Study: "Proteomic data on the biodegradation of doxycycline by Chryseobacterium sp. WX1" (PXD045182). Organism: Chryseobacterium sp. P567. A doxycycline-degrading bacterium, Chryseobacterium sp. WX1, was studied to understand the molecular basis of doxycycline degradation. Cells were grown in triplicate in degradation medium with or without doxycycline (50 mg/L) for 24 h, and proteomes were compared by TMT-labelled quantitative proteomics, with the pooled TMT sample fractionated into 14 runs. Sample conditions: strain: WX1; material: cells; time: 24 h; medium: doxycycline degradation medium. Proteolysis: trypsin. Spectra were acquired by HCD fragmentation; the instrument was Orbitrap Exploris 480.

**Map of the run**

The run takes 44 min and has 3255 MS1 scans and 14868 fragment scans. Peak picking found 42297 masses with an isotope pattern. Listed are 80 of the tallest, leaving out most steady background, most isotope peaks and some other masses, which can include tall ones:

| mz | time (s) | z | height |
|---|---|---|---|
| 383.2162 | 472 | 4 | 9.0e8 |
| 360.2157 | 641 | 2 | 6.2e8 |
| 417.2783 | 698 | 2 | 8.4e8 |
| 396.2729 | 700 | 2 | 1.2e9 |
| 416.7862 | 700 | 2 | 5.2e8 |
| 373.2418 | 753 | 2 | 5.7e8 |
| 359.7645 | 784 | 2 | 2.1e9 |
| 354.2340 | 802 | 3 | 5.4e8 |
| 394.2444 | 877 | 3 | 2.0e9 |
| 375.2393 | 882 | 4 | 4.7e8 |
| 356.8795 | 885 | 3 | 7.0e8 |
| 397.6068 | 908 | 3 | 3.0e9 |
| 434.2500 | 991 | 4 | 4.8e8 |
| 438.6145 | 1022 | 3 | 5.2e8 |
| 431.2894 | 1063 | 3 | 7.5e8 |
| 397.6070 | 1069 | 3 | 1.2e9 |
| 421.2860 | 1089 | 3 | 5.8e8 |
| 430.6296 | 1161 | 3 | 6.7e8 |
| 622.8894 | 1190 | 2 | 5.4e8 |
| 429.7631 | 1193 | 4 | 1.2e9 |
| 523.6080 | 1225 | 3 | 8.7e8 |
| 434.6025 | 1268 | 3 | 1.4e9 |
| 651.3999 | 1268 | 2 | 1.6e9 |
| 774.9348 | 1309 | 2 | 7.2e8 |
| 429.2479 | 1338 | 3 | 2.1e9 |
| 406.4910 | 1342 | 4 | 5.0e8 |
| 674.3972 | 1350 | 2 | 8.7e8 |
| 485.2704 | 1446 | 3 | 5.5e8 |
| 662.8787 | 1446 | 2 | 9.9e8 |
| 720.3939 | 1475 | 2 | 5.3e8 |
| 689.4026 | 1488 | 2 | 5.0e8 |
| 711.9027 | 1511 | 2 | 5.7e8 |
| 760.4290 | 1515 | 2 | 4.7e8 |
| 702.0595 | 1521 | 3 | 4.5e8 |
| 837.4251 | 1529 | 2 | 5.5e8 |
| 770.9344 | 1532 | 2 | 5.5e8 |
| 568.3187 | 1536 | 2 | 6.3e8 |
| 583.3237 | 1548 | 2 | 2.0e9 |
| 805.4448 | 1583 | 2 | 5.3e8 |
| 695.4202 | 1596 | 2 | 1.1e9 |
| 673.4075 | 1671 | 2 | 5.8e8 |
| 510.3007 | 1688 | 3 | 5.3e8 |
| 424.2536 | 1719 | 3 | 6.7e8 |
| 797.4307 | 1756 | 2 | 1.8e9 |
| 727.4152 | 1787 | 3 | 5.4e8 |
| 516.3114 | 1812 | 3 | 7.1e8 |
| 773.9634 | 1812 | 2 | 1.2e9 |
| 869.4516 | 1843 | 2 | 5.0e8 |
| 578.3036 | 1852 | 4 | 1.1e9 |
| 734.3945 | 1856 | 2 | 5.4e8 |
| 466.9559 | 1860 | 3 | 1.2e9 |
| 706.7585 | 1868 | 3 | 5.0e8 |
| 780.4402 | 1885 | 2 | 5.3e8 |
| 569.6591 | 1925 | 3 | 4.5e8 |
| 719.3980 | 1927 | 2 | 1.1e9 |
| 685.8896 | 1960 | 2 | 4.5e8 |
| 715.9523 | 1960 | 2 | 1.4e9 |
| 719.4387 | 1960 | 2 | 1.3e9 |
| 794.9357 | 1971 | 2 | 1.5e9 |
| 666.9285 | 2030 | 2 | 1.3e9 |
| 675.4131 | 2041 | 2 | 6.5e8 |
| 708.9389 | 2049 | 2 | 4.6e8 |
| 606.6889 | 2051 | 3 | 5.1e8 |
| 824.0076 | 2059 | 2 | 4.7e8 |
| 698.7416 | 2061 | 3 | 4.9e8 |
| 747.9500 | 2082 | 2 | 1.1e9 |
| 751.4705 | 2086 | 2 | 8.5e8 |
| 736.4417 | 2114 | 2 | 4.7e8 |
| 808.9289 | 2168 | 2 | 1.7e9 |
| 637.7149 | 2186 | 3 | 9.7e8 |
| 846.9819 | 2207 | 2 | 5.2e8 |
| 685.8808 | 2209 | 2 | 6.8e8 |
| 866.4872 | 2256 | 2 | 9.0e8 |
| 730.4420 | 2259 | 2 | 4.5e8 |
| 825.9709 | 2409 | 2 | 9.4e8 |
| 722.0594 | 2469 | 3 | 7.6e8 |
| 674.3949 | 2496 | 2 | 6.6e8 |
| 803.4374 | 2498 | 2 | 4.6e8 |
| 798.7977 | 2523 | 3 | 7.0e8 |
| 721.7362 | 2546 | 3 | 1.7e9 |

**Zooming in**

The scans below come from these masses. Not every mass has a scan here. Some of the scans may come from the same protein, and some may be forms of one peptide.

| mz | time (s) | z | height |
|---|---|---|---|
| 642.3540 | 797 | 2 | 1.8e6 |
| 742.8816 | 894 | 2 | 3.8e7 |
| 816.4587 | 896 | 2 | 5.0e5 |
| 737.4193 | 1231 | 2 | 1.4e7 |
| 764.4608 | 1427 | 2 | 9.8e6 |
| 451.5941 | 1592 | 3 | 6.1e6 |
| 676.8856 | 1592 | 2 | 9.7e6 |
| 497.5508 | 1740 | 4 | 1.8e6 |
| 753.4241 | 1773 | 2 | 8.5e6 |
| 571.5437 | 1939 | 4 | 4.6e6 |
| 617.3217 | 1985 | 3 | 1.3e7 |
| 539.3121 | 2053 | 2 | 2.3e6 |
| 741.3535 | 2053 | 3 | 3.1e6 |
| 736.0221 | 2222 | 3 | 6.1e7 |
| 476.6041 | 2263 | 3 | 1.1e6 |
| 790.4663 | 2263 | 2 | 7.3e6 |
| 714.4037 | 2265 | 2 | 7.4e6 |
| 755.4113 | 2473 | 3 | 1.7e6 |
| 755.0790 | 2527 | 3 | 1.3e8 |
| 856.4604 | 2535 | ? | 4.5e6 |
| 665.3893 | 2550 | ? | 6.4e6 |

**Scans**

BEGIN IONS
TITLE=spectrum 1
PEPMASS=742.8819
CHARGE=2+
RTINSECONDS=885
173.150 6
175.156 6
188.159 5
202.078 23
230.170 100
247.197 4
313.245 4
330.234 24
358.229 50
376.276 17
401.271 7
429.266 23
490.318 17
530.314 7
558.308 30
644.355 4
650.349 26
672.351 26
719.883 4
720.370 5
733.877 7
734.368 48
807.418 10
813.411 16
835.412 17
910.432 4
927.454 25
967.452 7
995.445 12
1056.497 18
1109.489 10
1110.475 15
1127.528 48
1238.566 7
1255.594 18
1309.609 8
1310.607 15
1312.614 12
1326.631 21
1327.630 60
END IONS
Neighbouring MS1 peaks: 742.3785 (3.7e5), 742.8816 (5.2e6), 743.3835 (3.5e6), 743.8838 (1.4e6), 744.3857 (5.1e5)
Putative peptide: [+229.1629]-QAENYC[+57.0215]NK[+229.1629] [99%]
Source protein: Glutamine synthetase type III (EU348_18090, A0A411DRI2, Chryseobacterium indologenes)
Peak identities: 376.28 (y_1), 490.32 (y_2), 650.35 (y_3), 813.41 (y_4), 927.45 (y_5), 1056.50 (y_6), 1127.53 (y_7), 358.23 (b_1), 429.27 (b_2), 558.31 (b_3), 672.35 (b_4), 835.41 (b_5), 995.45 (b_6), 1109.49 (b_7), 910.43 (y_5-NH3), 330.23 (a_1), 401.27 (a_2), 530.31 (a_3), 644.36 (a_4), 807.42 (a_5), 967.45 (a_6), 733.88 (precursor-H2O++), 734.37 (precursor-NH3++), 230.17 (cleaved tag)

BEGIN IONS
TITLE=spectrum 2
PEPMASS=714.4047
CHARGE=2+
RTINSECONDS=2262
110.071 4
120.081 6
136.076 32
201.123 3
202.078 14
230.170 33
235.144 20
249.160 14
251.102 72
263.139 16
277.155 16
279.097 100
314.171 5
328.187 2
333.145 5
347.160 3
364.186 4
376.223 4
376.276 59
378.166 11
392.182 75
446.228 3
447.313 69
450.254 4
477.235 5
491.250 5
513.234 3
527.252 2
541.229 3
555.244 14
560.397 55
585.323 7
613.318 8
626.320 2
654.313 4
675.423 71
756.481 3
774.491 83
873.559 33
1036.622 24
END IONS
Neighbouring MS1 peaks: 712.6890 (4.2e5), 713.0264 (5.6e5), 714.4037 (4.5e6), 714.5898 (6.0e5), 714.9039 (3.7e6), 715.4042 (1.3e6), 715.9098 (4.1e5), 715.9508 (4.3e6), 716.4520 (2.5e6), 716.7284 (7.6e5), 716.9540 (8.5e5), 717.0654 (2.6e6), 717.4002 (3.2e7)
Putative peptide: DYIYVVDLAK[+229.1629] [99%]
Source protein: UDP-glucose 4-epimerase (galE, A0A411DM85, Chryseobacterium indologenes)
Peak identities: 376.28 (y_1), 447.31 (y_2), 560.40 (y_3), 675.42 (y_4), 774.49 (y_5), 873.56 (y_6), 1036.62 (y_7), 279.10 (b_2), 392.18 (b_3), 555.24 (b_4), 654.31 (b_5), 756.48 (y_5-H2O), 251.10 (a_2), 364.19 (a_3), 527.25 (a_4), 626.32 (a_5), 235.14 (int(YV-CO)), 249.16 (int(YI-CO)), 263.14 (int(YV)), 277.16 (int(YI)), 314.17 (int(VVD)), 328.19 (int(VDL)), 376.22 (int(IYV)), 477.24 (int(YVVD)), 136.08 (imm. Y), 230.17 (cleaved tag)

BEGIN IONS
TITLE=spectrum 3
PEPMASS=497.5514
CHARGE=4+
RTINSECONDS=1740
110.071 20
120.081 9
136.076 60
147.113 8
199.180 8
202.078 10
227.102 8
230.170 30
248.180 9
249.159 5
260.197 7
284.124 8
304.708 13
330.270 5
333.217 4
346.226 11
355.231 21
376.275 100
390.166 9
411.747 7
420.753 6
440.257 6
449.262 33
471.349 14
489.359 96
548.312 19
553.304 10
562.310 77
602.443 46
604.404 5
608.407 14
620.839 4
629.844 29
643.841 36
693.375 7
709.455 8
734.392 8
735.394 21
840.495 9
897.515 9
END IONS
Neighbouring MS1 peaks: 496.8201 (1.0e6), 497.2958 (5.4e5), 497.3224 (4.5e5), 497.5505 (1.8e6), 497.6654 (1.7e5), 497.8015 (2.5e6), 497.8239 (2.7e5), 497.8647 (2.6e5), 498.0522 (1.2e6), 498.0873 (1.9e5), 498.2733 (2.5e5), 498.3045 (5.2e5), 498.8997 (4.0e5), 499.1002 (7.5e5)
Putative peptide: K[+229.1629]IHTMGPEYVIIK[+229.1629] [80%]; alternatively [+229.1629]-KIHTMGPEYVIIK[+229.1629] [15%]
Localization is not certain.
Source protein: Sugar kinase (EU348_16525, A0A411DQR2, Chryseobacterium indologenes)
Peak identities, taking the likeliest candidate: 376.28 (y_1), 489.36 (y_2), 602.44 (y_3), 471.35 (b_2), 608.41 (b_3), 304.71 (b_3++), 709.46 (b_4), 355.23 (b_4++), 840.50 (b_5), 420.75 (b_5++), 897.52 (b_6), 449.26 (b_6++), 562.31 (b_8++), 643.84 (b_9++), 693.38 (b_10++), 346.23 (b_4-H2O++), 411.75 (b_5-H2O++), 440.26 (b_6-H2O++), 553.30 (b_8-H2O++), 330.27 (a_1), 227.10 (int(PE)), 284.12 (int(GPE)), 390.17 (int(PEY)), 110.07 (imm. H), 136.08 (imm. Y), 230.17 (cleaved tag)

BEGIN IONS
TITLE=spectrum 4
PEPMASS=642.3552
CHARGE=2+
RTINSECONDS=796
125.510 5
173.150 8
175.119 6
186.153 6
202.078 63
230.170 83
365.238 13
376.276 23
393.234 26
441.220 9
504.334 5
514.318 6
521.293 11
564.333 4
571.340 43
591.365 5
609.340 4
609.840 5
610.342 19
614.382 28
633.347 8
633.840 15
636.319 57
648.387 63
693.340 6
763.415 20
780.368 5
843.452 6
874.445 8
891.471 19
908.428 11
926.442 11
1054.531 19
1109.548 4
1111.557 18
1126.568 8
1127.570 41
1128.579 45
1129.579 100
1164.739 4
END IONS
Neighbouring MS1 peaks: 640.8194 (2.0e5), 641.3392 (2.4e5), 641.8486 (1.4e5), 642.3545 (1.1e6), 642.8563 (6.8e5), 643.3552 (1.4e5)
Putative peptide: [+229.1629]-YQDGSQK[+229.1629] [99%]
Source protein: Dienelactone hydrolase family protein (EU348_07185, A0A411DKU0, Chryseobacterium indologenes)
Peak identities: 376.28 (y_1), 504.33 (y_2), 591.37 (y_3), 648.39 (y_4), 763.42 (y_5), 891.47 (y_6), 393.23 (b_1), 521.29 (b_2), 636.32 (b_3), 693.34 (b_4), 780.37 (b_5), 908.43 (b_6), 874.45 (y_6-NH3), 365.24 (a_1), 633.35 (precursor-H2O++), 633.84 (precursor-NH3++), 230.17 (cleaved tag)

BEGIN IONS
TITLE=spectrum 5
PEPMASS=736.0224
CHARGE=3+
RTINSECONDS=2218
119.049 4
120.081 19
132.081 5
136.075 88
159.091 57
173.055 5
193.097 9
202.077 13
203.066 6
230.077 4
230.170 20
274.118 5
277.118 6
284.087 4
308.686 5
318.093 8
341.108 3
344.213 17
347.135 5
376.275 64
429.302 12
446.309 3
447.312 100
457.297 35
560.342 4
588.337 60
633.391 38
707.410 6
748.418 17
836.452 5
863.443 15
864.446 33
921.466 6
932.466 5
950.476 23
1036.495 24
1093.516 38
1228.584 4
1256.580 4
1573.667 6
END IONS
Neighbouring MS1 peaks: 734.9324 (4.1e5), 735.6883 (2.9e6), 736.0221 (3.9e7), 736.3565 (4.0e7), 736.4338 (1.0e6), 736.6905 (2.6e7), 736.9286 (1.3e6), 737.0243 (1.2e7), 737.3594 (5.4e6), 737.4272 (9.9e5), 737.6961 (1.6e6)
Putative peptide: [+229.1629]-NIMFEGDGYSDDWAK[+229.1629] [99%]
Source protein: Glutamine synthetase type III (EU348_18090, A0A411DRI2, Chryseobacterium indologenes)
Peak identities: 376.28 (y_1), 447.31 (y_2), 633.39 (y_3), 748.42 (y_4), 863.44 (y_5), 950.48 (y_6), 344.21 (b_1), 457.30 (b_2), 588.34 (b_3), 864.45 (b_5), 921.47 (b_6), 1036.50 (b_7), 1093.52 (b_8), 1256.58 (b_9), 1573.67 (b_12), 308.69 (y_3-NH3++), 932.47 (y_6-H2O), 429.30 (a_2), 560.34 (a_3), 836.45 (a_5), 1228.58 (a_9), 173.06 (int(GD)), 203.07 (int(SD)), 230.08 (int(GDG)), 277.12 (int(FE)), 318.09 (int(SDD)), 120.08 (imm. F), 136.08 (imm. Y), 159.09 (imm. W), 230.17 (cleaved tag)

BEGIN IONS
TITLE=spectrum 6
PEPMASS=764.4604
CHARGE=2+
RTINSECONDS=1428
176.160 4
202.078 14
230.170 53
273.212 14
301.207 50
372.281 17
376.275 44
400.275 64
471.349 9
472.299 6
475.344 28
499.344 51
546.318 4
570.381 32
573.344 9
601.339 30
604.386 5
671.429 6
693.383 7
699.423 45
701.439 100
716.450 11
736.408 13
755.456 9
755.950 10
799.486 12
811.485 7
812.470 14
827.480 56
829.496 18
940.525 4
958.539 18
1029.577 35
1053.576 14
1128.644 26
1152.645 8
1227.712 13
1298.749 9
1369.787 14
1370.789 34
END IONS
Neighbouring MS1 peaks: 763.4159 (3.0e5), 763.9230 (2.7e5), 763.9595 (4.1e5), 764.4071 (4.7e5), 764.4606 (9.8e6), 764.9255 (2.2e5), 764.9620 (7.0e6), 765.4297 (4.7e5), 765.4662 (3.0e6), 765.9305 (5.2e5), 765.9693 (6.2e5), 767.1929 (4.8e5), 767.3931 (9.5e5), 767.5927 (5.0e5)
Putative peptide: [+229.1629]-AVVAEQPEVK[+229.1629] [99%]
Source protein: Alkaline phosphatase family protein (EU348_18275, A0A411DU18, Chryseobacterium indologenes)
Peak identities: 376.28 (y_1), 475.34 (y_2), 604.39 (y_3), 701.44 (y_4), 829.50 (y_5), 958.54 (y_6), 1029.58 (y_7), 1128.64 (y_8), 1227.71 (y_9), 301.21 (b_1), 400.28 (b_2), 499.34 (b_3), 570.38 (b_4), 699.42 (b_5), 827.48 (b_6), 1053.58 (b_8), 1152.65 (b_9), 811.49 (y_5-H2O), 812.47 (y_5-NH3), 940.53 (y_6-H2O), 273.21 (a_1), 372.28 (a_2), 471.35 (a_3), 671.43 (a_5), 799.49 (a_6), 755.46 (precursor-H2O++), 755.95 (precursor-NH3++), 230.17 (cleaved tag)

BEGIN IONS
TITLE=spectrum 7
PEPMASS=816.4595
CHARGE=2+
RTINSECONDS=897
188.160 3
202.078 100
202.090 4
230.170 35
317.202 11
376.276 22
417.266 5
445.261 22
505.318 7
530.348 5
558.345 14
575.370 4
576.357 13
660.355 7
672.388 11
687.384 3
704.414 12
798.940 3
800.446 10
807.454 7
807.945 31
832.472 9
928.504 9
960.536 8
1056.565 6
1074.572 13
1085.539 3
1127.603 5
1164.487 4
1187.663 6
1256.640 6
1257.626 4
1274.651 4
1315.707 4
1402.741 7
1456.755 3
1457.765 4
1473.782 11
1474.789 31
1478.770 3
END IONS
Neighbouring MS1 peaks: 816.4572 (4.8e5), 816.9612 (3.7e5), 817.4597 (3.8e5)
Putative peptide: [+229.1629]-SQINQQQAEK[+229.1629] [99%]
Source protein: Alkaline phosphatase family protein (EU348_18275, A0A411DU18, Chryseobacterium indologenes)
Peak identities: 376.28 (y_1), 505.32 (y_2), 576.36 (y_3), 704.41 (y_4), 832.47 (y_5), 960.54 (y_6), 1074.57 (y_7), 1187.66 (y_8), 1315.71 (y_9), 317.20 (b_1), 445.26 (b_2), 558.35 (b_3), 672.39 (b_4), 800.45 (b_5), 928.50 (b_6), 1056.57 (b_7), 1127.60 (b_8), 1256.64 (b_9), 687.38 (y_4-NH3), 417.27 (a_2), 530.35 (a_3), 807.45 (precursor-H2O++), 807.95 (precursor-NH3++), 230.17 (cleaved tag)

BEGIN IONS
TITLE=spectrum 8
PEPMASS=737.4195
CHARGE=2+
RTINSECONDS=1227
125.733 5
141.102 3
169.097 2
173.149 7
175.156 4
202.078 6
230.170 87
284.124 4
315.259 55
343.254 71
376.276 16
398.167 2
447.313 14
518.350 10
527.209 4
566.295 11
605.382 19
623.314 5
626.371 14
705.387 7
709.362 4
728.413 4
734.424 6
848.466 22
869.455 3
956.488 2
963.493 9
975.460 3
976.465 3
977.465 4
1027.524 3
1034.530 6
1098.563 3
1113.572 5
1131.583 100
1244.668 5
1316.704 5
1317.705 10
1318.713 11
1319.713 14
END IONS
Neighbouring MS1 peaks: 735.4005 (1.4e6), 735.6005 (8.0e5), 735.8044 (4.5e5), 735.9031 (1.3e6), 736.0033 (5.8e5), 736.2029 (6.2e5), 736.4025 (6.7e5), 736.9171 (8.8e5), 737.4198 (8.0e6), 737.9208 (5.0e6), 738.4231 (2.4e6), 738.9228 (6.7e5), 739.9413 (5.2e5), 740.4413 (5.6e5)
Putative peptide: [+229.1629]-IPADNESAAK[+229.1629] [99%]
Source protein: Dienelactone hydrolase family protein (EU348_07185, A0A411DKU0, Chryseobacterium indologenes)
Peak identities: 376.28 (y_1), 447.31 (y_2), 518.35 (y_3), 605.38 (y_4), 734.42 (y_5), 848.47 (y_6), 963.49 (y_7), 1034.53 (y_8), 1131.58 (y_9), 566.30 (y_9++), 343.25 (b_1), 626.37 (b_4), 869.46 (b_6), 956.49 (b_7), 1027.52 (b_8), 1098.56 (b_9), 1113.57 (y_9-H2O), 315.26 (a_1), 728.41 (precursor-H2O++), 141.10 (int(PA-CO)), 169.10 (int(PA)), 284.12 (int(PAD)), 398.17 (int(PADN)), 527.21 (int(PADNE)), 230.17 (cleaved tag)

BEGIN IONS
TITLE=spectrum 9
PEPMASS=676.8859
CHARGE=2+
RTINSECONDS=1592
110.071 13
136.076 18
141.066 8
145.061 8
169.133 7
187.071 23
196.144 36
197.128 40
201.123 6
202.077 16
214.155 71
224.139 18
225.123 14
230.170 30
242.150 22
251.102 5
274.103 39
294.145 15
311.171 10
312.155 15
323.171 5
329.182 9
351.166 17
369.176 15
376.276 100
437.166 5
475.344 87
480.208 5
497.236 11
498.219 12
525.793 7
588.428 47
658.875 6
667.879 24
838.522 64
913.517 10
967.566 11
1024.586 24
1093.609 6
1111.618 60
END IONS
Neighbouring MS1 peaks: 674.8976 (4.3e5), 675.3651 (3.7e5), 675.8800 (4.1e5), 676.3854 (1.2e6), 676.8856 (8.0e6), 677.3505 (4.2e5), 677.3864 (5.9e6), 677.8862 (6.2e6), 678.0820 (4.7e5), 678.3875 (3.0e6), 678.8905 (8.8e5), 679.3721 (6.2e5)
Putative peptide: QLSGEYSLVK[+229.1629] [99%]
Source protein: Sugar kinase (EU348_16525, A0A411DQR2, Chryseobacterium indologenes)
Peak identities: 376.28 (y_1), 475.34 (y_2), 588.43 (y_3), 838.52 (y_5), 967.57 (y_6), 1024.59 (y_7), 1111.62 (y_8), 242.15 (b_2), 329.18 (b_3), 1093.61 (y_8-H2O), 224.14 (b_2-H2O), 225.12 (b_2-NH3), 311.17 (b_3-H2O), 312.16 (b_3-NH3), 369.18 (b_4-NH3), 497.24 (b_5-H2O), 498.22 (b_5-NH3), 214.16 (a_2), 667.88 (precursor-H2O++), 145.06 (int(SG)), 187.07 (int(GE)), 201.12 (int(LS)), 251.10 (int(YS)), 274.10 (int(SGE)), 437.17 (int(SGEY)), 136.08 (imm. Y), 230.17 (cleaved tag)

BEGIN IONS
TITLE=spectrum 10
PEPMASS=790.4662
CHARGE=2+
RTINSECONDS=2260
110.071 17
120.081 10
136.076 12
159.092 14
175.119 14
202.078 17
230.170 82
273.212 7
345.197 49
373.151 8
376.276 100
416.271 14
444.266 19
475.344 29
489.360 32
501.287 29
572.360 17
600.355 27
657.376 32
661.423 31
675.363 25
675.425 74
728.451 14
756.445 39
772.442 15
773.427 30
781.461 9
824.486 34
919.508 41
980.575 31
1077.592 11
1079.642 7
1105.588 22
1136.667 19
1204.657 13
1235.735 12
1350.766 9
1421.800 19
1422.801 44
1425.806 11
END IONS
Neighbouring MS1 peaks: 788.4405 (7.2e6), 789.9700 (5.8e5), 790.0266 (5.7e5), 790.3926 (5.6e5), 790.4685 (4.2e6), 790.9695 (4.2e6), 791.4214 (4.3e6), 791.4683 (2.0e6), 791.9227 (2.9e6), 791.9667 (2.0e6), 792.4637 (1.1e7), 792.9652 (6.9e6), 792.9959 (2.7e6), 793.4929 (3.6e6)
Putative peptide: [+229.1629]-DVGVGVYWVK[+229.1629] [99%]
Source protein: Gliding motility-associated C-terminal domain-containing protein (EU348_17505, A0A411DRC3, Chryseobacterium indologenes)
Peak identities: 376.28 (y_1), 475.34 (y_2), 661.42 (y_3), 824.49 (y_4), 980.58 (y_6), 1079.64 (y_7), 1136.67 (y_8), 1235.74 (y_9), 345.20 (b_1), 444.27 (b_2), 501.29 (b_3), 600.36 (b_4), 657.38 (b_5), 756.45 (b_6), 919.51 (b_7), 1105.59 (b_8), 1204.66 (b_9), 416.27 (a_2), 572.36 (a_4), 728.45 (a_6), 1077.59 (a_8), 781.46 (precursor-H2O++), 136.08 (imm. Y), 159.09 (imm. W), 230.17 (cleaved tag)

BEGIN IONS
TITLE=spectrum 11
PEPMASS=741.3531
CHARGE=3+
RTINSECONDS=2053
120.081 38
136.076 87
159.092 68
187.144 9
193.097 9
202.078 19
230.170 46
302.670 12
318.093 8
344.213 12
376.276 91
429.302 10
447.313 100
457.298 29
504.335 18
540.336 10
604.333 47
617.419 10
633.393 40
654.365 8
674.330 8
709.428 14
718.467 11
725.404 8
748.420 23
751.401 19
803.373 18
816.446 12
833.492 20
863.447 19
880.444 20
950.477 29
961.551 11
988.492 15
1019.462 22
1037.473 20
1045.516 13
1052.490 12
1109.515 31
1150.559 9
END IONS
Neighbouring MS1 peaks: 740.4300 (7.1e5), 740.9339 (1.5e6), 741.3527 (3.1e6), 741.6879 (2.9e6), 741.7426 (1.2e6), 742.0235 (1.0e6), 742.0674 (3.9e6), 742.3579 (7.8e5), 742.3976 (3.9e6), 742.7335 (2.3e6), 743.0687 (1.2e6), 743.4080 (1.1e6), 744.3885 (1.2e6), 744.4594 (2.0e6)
Against scan 5, the neutral mass is about 15.99 Da heavier. Recurring here: that scan's b_1, b_2, y_1, y_2, y_3, y_4, y_5 and y_6. Shifted by that mass: that scan's b_3 to 604.33, b_5 to 880.44, b_7 to 1052.49, b_8 to 1109.52.
Putative peptide: [+229.1629]-NIM[+15.9949]FEGDGYSDDWAK[+229.1629] [99%]
Source protein: Glutamine synthetase type III (EU348_18090, A0A411DRI2, Chryseobacterium indologenes)
Peak identities: 376.28 (y_1), 447.31 (y_2), 633.39 (y_3), 748.42 (y_4), 863.45 (y_5), 950.48 (y_6), 344.21 (b_1), 457.30 (b_2), 604.33 (b_3), 751.40 (b_4), 880.44 (b_5), 1052.49 (b_7), 1109.52 (b_8), 540.34 (b_3-CH4SO), 816.45 (b_5-CH4SO), 988.49 (b_7-CH4SO), 1045.52 (b_8-CH4SO), 429.30 (a_2), 318.09 (int(SDD)), 120.08 (imm. F), 136.08 (imm. Y), 159.09 (imm. W), 230.17 (cleaved tag)

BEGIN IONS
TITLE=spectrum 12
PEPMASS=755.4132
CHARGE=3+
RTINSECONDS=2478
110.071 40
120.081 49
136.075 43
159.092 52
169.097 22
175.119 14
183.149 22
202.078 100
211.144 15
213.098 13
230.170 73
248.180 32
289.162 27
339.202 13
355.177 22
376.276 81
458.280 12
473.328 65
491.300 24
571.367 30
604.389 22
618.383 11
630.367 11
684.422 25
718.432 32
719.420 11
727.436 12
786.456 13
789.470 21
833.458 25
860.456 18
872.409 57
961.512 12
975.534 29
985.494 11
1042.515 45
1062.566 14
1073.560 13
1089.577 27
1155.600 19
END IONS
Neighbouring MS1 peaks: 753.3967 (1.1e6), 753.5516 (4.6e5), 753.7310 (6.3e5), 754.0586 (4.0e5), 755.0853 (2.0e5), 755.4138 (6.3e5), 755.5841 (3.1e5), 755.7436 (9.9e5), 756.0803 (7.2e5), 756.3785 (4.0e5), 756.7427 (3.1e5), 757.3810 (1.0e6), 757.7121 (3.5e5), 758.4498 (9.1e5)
Putative peptide: [+229.1629]-DTLATEVNVLENFDPK[+229.1629] at M+1 [70%]
Source protein: Sugar kinase (EU348_16525, A0A411DQR2, Chryseobacterium indologenes), if the peptide is right
Peak identities: 376.28 (y_1), 473.33 (y_2), 630.37 (b_4), 860.46 (b_6), 1073.56 (b_8), 1155.60 (b_9-NH3), 120.08 (imm. F), 230.17 (cleaved tag)

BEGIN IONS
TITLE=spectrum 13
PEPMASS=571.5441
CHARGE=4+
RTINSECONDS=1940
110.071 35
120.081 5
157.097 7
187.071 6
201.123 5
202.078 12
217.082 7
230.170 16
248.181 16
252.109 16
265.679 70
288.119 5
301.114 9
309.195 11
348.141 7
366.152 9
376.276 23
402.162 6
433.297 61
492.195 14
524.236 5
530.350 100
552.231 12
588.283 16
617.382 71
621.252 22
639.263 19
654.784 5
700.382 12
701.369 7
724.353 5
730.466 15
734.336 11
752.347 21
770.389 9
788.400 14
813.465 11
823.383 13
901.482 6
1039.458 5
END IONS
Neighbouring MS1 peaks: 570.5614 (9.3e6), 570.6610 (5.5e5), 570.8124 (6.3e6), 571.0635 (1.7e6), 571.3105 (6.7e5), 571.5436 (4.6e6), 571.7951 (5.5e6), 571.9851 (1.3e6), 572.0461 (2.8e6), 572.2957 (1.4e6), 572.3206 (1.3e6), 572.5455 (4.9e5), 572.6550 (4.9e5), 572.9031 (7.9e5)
Putative peptide: HNNWSLATDTGENLLSPGK[+229.1629] [99%]
Source protein: Glutamine synthetase type III (EU348_18090, A0A411DRI2, Chryseobacterium indologenes)
Peak identities: 376.28 (y_1), 433.30 (y_2), 530.35 (y_3), 265.68 (y_3++), 617.38 (y_4), 309.20 (y_4++), 730.47 (y_5), 252.11 (b_2), 366.15 (b_3), 552.23 (b_4), 639.26 (b_5), 752.35 (b_6), 823.38 (b_7), 1039.46 (b_9), 348.14 (b_3-H2O), 621.25 (b_5-H2O), 734.34 (b_6-H2O), 654.78 (b_12-H2O++), 524.24 (a_4), 724.35 (a_6), 187.07 (int(GE)), 201.12 (int(SL)), 217.08 (int(TD)), 288.12 (int(ATD)), 301.11 (int(GEN)), 402.16 (int(TGEN)), 110.07 (imm. H), 230.17 (cleaved tag)

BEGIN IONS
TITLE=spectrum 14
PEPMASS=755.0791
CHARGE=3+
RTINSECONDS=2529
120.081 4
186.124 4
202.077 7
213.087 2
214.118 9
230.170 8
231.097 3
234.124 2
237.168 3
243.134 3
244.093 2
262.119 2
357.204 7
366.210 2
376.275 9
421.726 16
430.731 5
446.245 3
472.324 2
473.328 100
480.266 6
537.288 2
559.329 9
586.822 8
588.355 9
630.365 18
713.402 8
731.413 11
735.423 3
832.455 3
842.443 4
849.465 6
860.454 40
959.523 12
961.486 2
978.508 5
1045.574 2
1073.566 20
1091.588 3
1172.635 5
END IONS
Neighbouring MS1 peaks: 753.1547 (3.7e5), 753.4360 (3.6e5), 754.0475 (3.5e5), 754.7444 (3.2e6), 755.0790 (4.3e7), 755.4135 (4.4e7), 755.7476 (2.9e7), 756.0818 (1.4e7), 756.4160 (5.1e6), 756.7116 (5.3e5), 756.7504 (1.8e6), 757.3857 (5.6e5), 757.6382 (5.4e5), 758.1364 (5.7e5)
Putative peptide: [+229.1629]-DTLATEVNVLENFDPK[+229.1629] [99%]
Source protein: Sugar kinase (EU348_16525, A0A411DQR2, Chryseobacterium indologenes)
Peak identities: 376.28 (y_1), 473.33 (y_2), 237.17 (y_2++), 588.36 (y_3), 735.42 (y_4), 849.47 (y_5), 978.51 (y_6), 1091.59 (y_7), 446.25 (b_2), 559.33 (b_3), 630.37 (b_4), 731.41 (b_5), 860.45 (b_6), 959.52 (b_7), 1073.57 (b_8), 1172.64 (b_9), 961.49 (y_6-NH3), 713.40 (b_5-H2O), 842.44 (b_6-H2O), 832.46 (a_6), 1045.57 (a_8), 186.12 (int(VN-CO)), 213.09 (int(DP)), 214.12 (int(VN)), 231.10 (int(TE)), 234.12 (int(NF-CO)), 243.13 (int(LE)), 244.09 (int(EN)), 262.12 (int(NF)), 120.08 (imm. F), 230.17 (cleaved tag)

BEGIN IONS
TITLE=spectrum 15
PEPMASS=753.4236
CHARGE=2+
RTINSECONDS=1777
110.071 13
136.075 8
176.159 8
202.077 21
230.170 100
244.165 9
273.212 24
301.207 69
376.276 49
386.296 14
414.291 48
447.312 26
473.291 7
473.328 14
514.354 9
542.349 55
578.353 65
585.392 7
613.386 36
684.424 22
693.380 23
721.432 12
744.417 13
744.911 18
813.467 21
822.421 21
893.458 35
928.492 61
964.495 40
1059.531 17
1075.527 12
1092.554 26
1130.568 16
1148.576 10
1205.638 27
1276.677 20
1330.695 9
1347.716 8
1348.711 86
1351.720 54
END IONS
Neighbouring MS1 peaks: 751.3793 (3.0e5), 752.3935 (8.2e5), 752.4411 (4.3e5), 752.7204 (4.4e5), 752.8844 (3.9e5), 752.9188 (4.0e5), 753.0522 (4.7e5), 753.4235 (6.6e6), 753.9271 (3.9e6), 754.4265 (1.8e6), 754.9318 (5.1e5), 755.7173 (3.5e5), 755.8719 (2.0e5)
Putative peptide: [+229.1629]-GINVAEDMAK[+229.1629] [50%]; alternatively [+229.1629]-GINVAEMDAK[+229.1629] [25%]
These differ by one swap of neighbours.
Peak identities, taking the likeliest candidate: 376.28 (y_1), 447.31 (y_2), 578.35 (y_3), 693.38 (y_4), 822.42 (y_5), 893.46 (y_6), 613.39 (b_4), 684.42 (b_5), 813.47 (b_6), 928.49 (b_7), 1059.53 (b_8), 1130.57 (b_9), 585.39 (a_4), 744.42 (precursor-H2O++), 744.91 (precursor-NH3++), 230.17 (cleaved tag)

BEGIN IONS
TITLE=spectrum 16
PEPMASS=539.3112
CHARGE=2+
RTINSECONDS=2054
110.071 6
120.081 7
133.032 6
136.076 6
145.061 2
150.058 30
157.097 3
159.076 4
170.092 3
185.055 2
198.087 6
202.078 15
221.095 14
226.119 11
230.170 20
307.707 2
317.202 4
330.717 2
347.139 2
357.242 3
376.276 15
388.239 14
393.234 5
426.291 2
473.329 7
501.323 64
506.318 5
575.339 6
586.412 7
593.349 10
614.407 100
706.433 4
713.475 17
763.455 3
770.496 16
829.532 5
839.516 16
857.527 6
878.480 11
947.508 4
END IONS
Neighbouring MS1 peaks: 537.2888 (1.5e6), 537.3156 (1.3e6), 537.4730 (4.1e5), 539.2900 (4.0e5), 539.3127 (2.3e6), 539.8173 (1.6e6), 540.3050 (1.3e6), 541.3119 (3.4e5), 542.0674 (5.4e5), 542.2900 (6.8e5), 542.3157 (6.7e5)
Putative peptide: [+229.1629]-SALIVGSAM [99%]
Source protein: Sugar kinase (EU348_16525, A0A411DQR2, Chryseobacterium indologenes)
Peak identities: 150.06 (y_1), 221.10 (y_2), 317.20 (b_1), 388.24 (b_2), 501.32 (b_3), 614.41 (b_4), 713.48 (b_5), 770.50 (b_6), 857.53 (b_7), 347.14 (y_4-H2O), 839.52 (b_7-H2O), 473.33 (a_3), 586.41 (a_4), 829.53 (a_7), 145.06 (int(GS)), 157.10 (int(VG)), 159.08 (int(SA)), 230.17 (cleaved tag)

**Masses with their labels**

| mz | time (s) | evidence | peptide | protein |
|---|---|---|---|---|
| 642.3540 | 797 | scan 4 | [+229.1629]-YQDGSQK[+229.1629] | Dienelactone hydrolase family protein (A0A411DKU0) |
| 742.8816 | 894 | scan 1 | [+229.1629]-QAENYC[+57.0215]NK[+229.1629] | Glutamine synthetase type III (A0A411DRI2) |
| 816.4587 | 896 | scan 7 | [+229.1629]-SQINQQQAEK[+229.1629] | Alkaline phosphatase family protein (A0A411DU18) |
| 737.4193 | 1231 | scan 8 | [+229.1629]-IPADNESAAK[+229.1629] | Dienelactone hydrolase family protein (A0A411DKU0) |
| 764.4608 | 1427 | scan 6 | [+229.1629]-AVVAEQPEVK[+229.1629] | Alkaline phosphatase family protein (A0A411DU18) |
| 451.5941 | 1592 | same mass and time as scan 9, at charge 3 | QLSGEYSLVK[+229.1629] | Sugar kinase (A0A411DQR2) |
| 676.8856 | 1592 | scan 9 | QLSGEYSLVK[+229.1629] | Sugar kinase (A0A411DQR2) |
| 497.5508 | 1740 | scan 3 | K[+229.1629]IHTMGPEYVIIK[+229.1629] (site uncertain) | Sugar kinase (A0A411DQR2) |
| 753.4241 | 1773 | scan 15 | [+229.1629]-GINVAEDMAK[+229.1629] (only a guess) | - |
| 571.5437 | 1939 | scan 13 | HNNWSLATDTGENLLSPGK[+229.1629] | Glutamine synthetase type III (A0A411DRI2) |
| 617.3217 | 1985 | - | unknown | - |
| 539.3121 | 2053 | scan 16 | [+229.1629]-SALIVGSAM | Sugar kinase (A0A411DQR2) |
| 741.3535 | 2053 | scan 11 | [+229.1629]-NIM[+15.9949]FEGDGYSDDWAK[+229.1629] | Glutamine synthetase type III (A0A411DRI2) |
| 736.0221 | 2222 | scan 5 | [+229.1629]-NIMFEGDGYSDDWAK[+229.1629] | Glutamine synthetase type III (A0A411DRI2) |
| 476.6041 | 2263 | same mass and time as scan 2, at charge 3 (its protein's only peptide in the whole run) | DYIYVVDLAK[+229.1629] | galE (rests on one peptide) |
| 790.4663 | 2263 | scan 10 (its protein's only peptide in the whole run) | [+229.1629]-DVGVGVYWVK[+229.1629] | Gliding motility-associated C-terminal domain-containing protein (A0A411DRC3) (rests on one peptide) |
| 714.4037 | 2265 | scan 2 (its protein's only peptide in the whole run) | DYIYVVDLAK[+229.1629] | galE (rests on one peptide) |
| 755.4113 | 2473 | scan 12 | [+229.1629]-DTLATEVNVLENFDPK[+229.1629] at M+1 (uncertain) | Sugar kinase (A0A411DQR2), if the peptide is right |
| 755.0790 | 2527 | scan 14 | [+229.1629]-DTLATEVNVLENFDPK[+229.1629] | Sugar kinase (A0A411DQR2) |
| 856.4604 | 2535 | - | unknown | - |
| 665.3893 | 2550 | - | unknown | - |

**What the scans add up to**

- Scans 1, 5, 11 and 13: 3 peptides of Glutamine synthetase type III (EU348_18090, A0A411DRI2, Chryseobacterium indologenes). These scans cover residues 344-362, 533-547 and 688-695 of its 731 residues.
- Scans 3, 9, 14 and 16: 4 peptides of Sugar kinase (EU348_16525, A0A411DQR2, Chryseobacterium indologenes). These scans cover residues 94-109, 179-188, 192-204 and 260-268 of its 307 residues. Scan 12 may belong here too.
- Scans 4 and 8: 2 peptides of Dienelactone hydrolase family protein (EU348_07185, A0A411DKU0, Chryseobacterium indologenes). These scans cover residues 27-33 and 87-96 of its 247 residues.
- Scans 6 and 7: 2 peptides of Alkaline phosphatase family protein (EU348_18275, A0A411DU18, Chryseobacterium indologenes). These scans cover residues 289-298 and 312-321 of its 692 residues.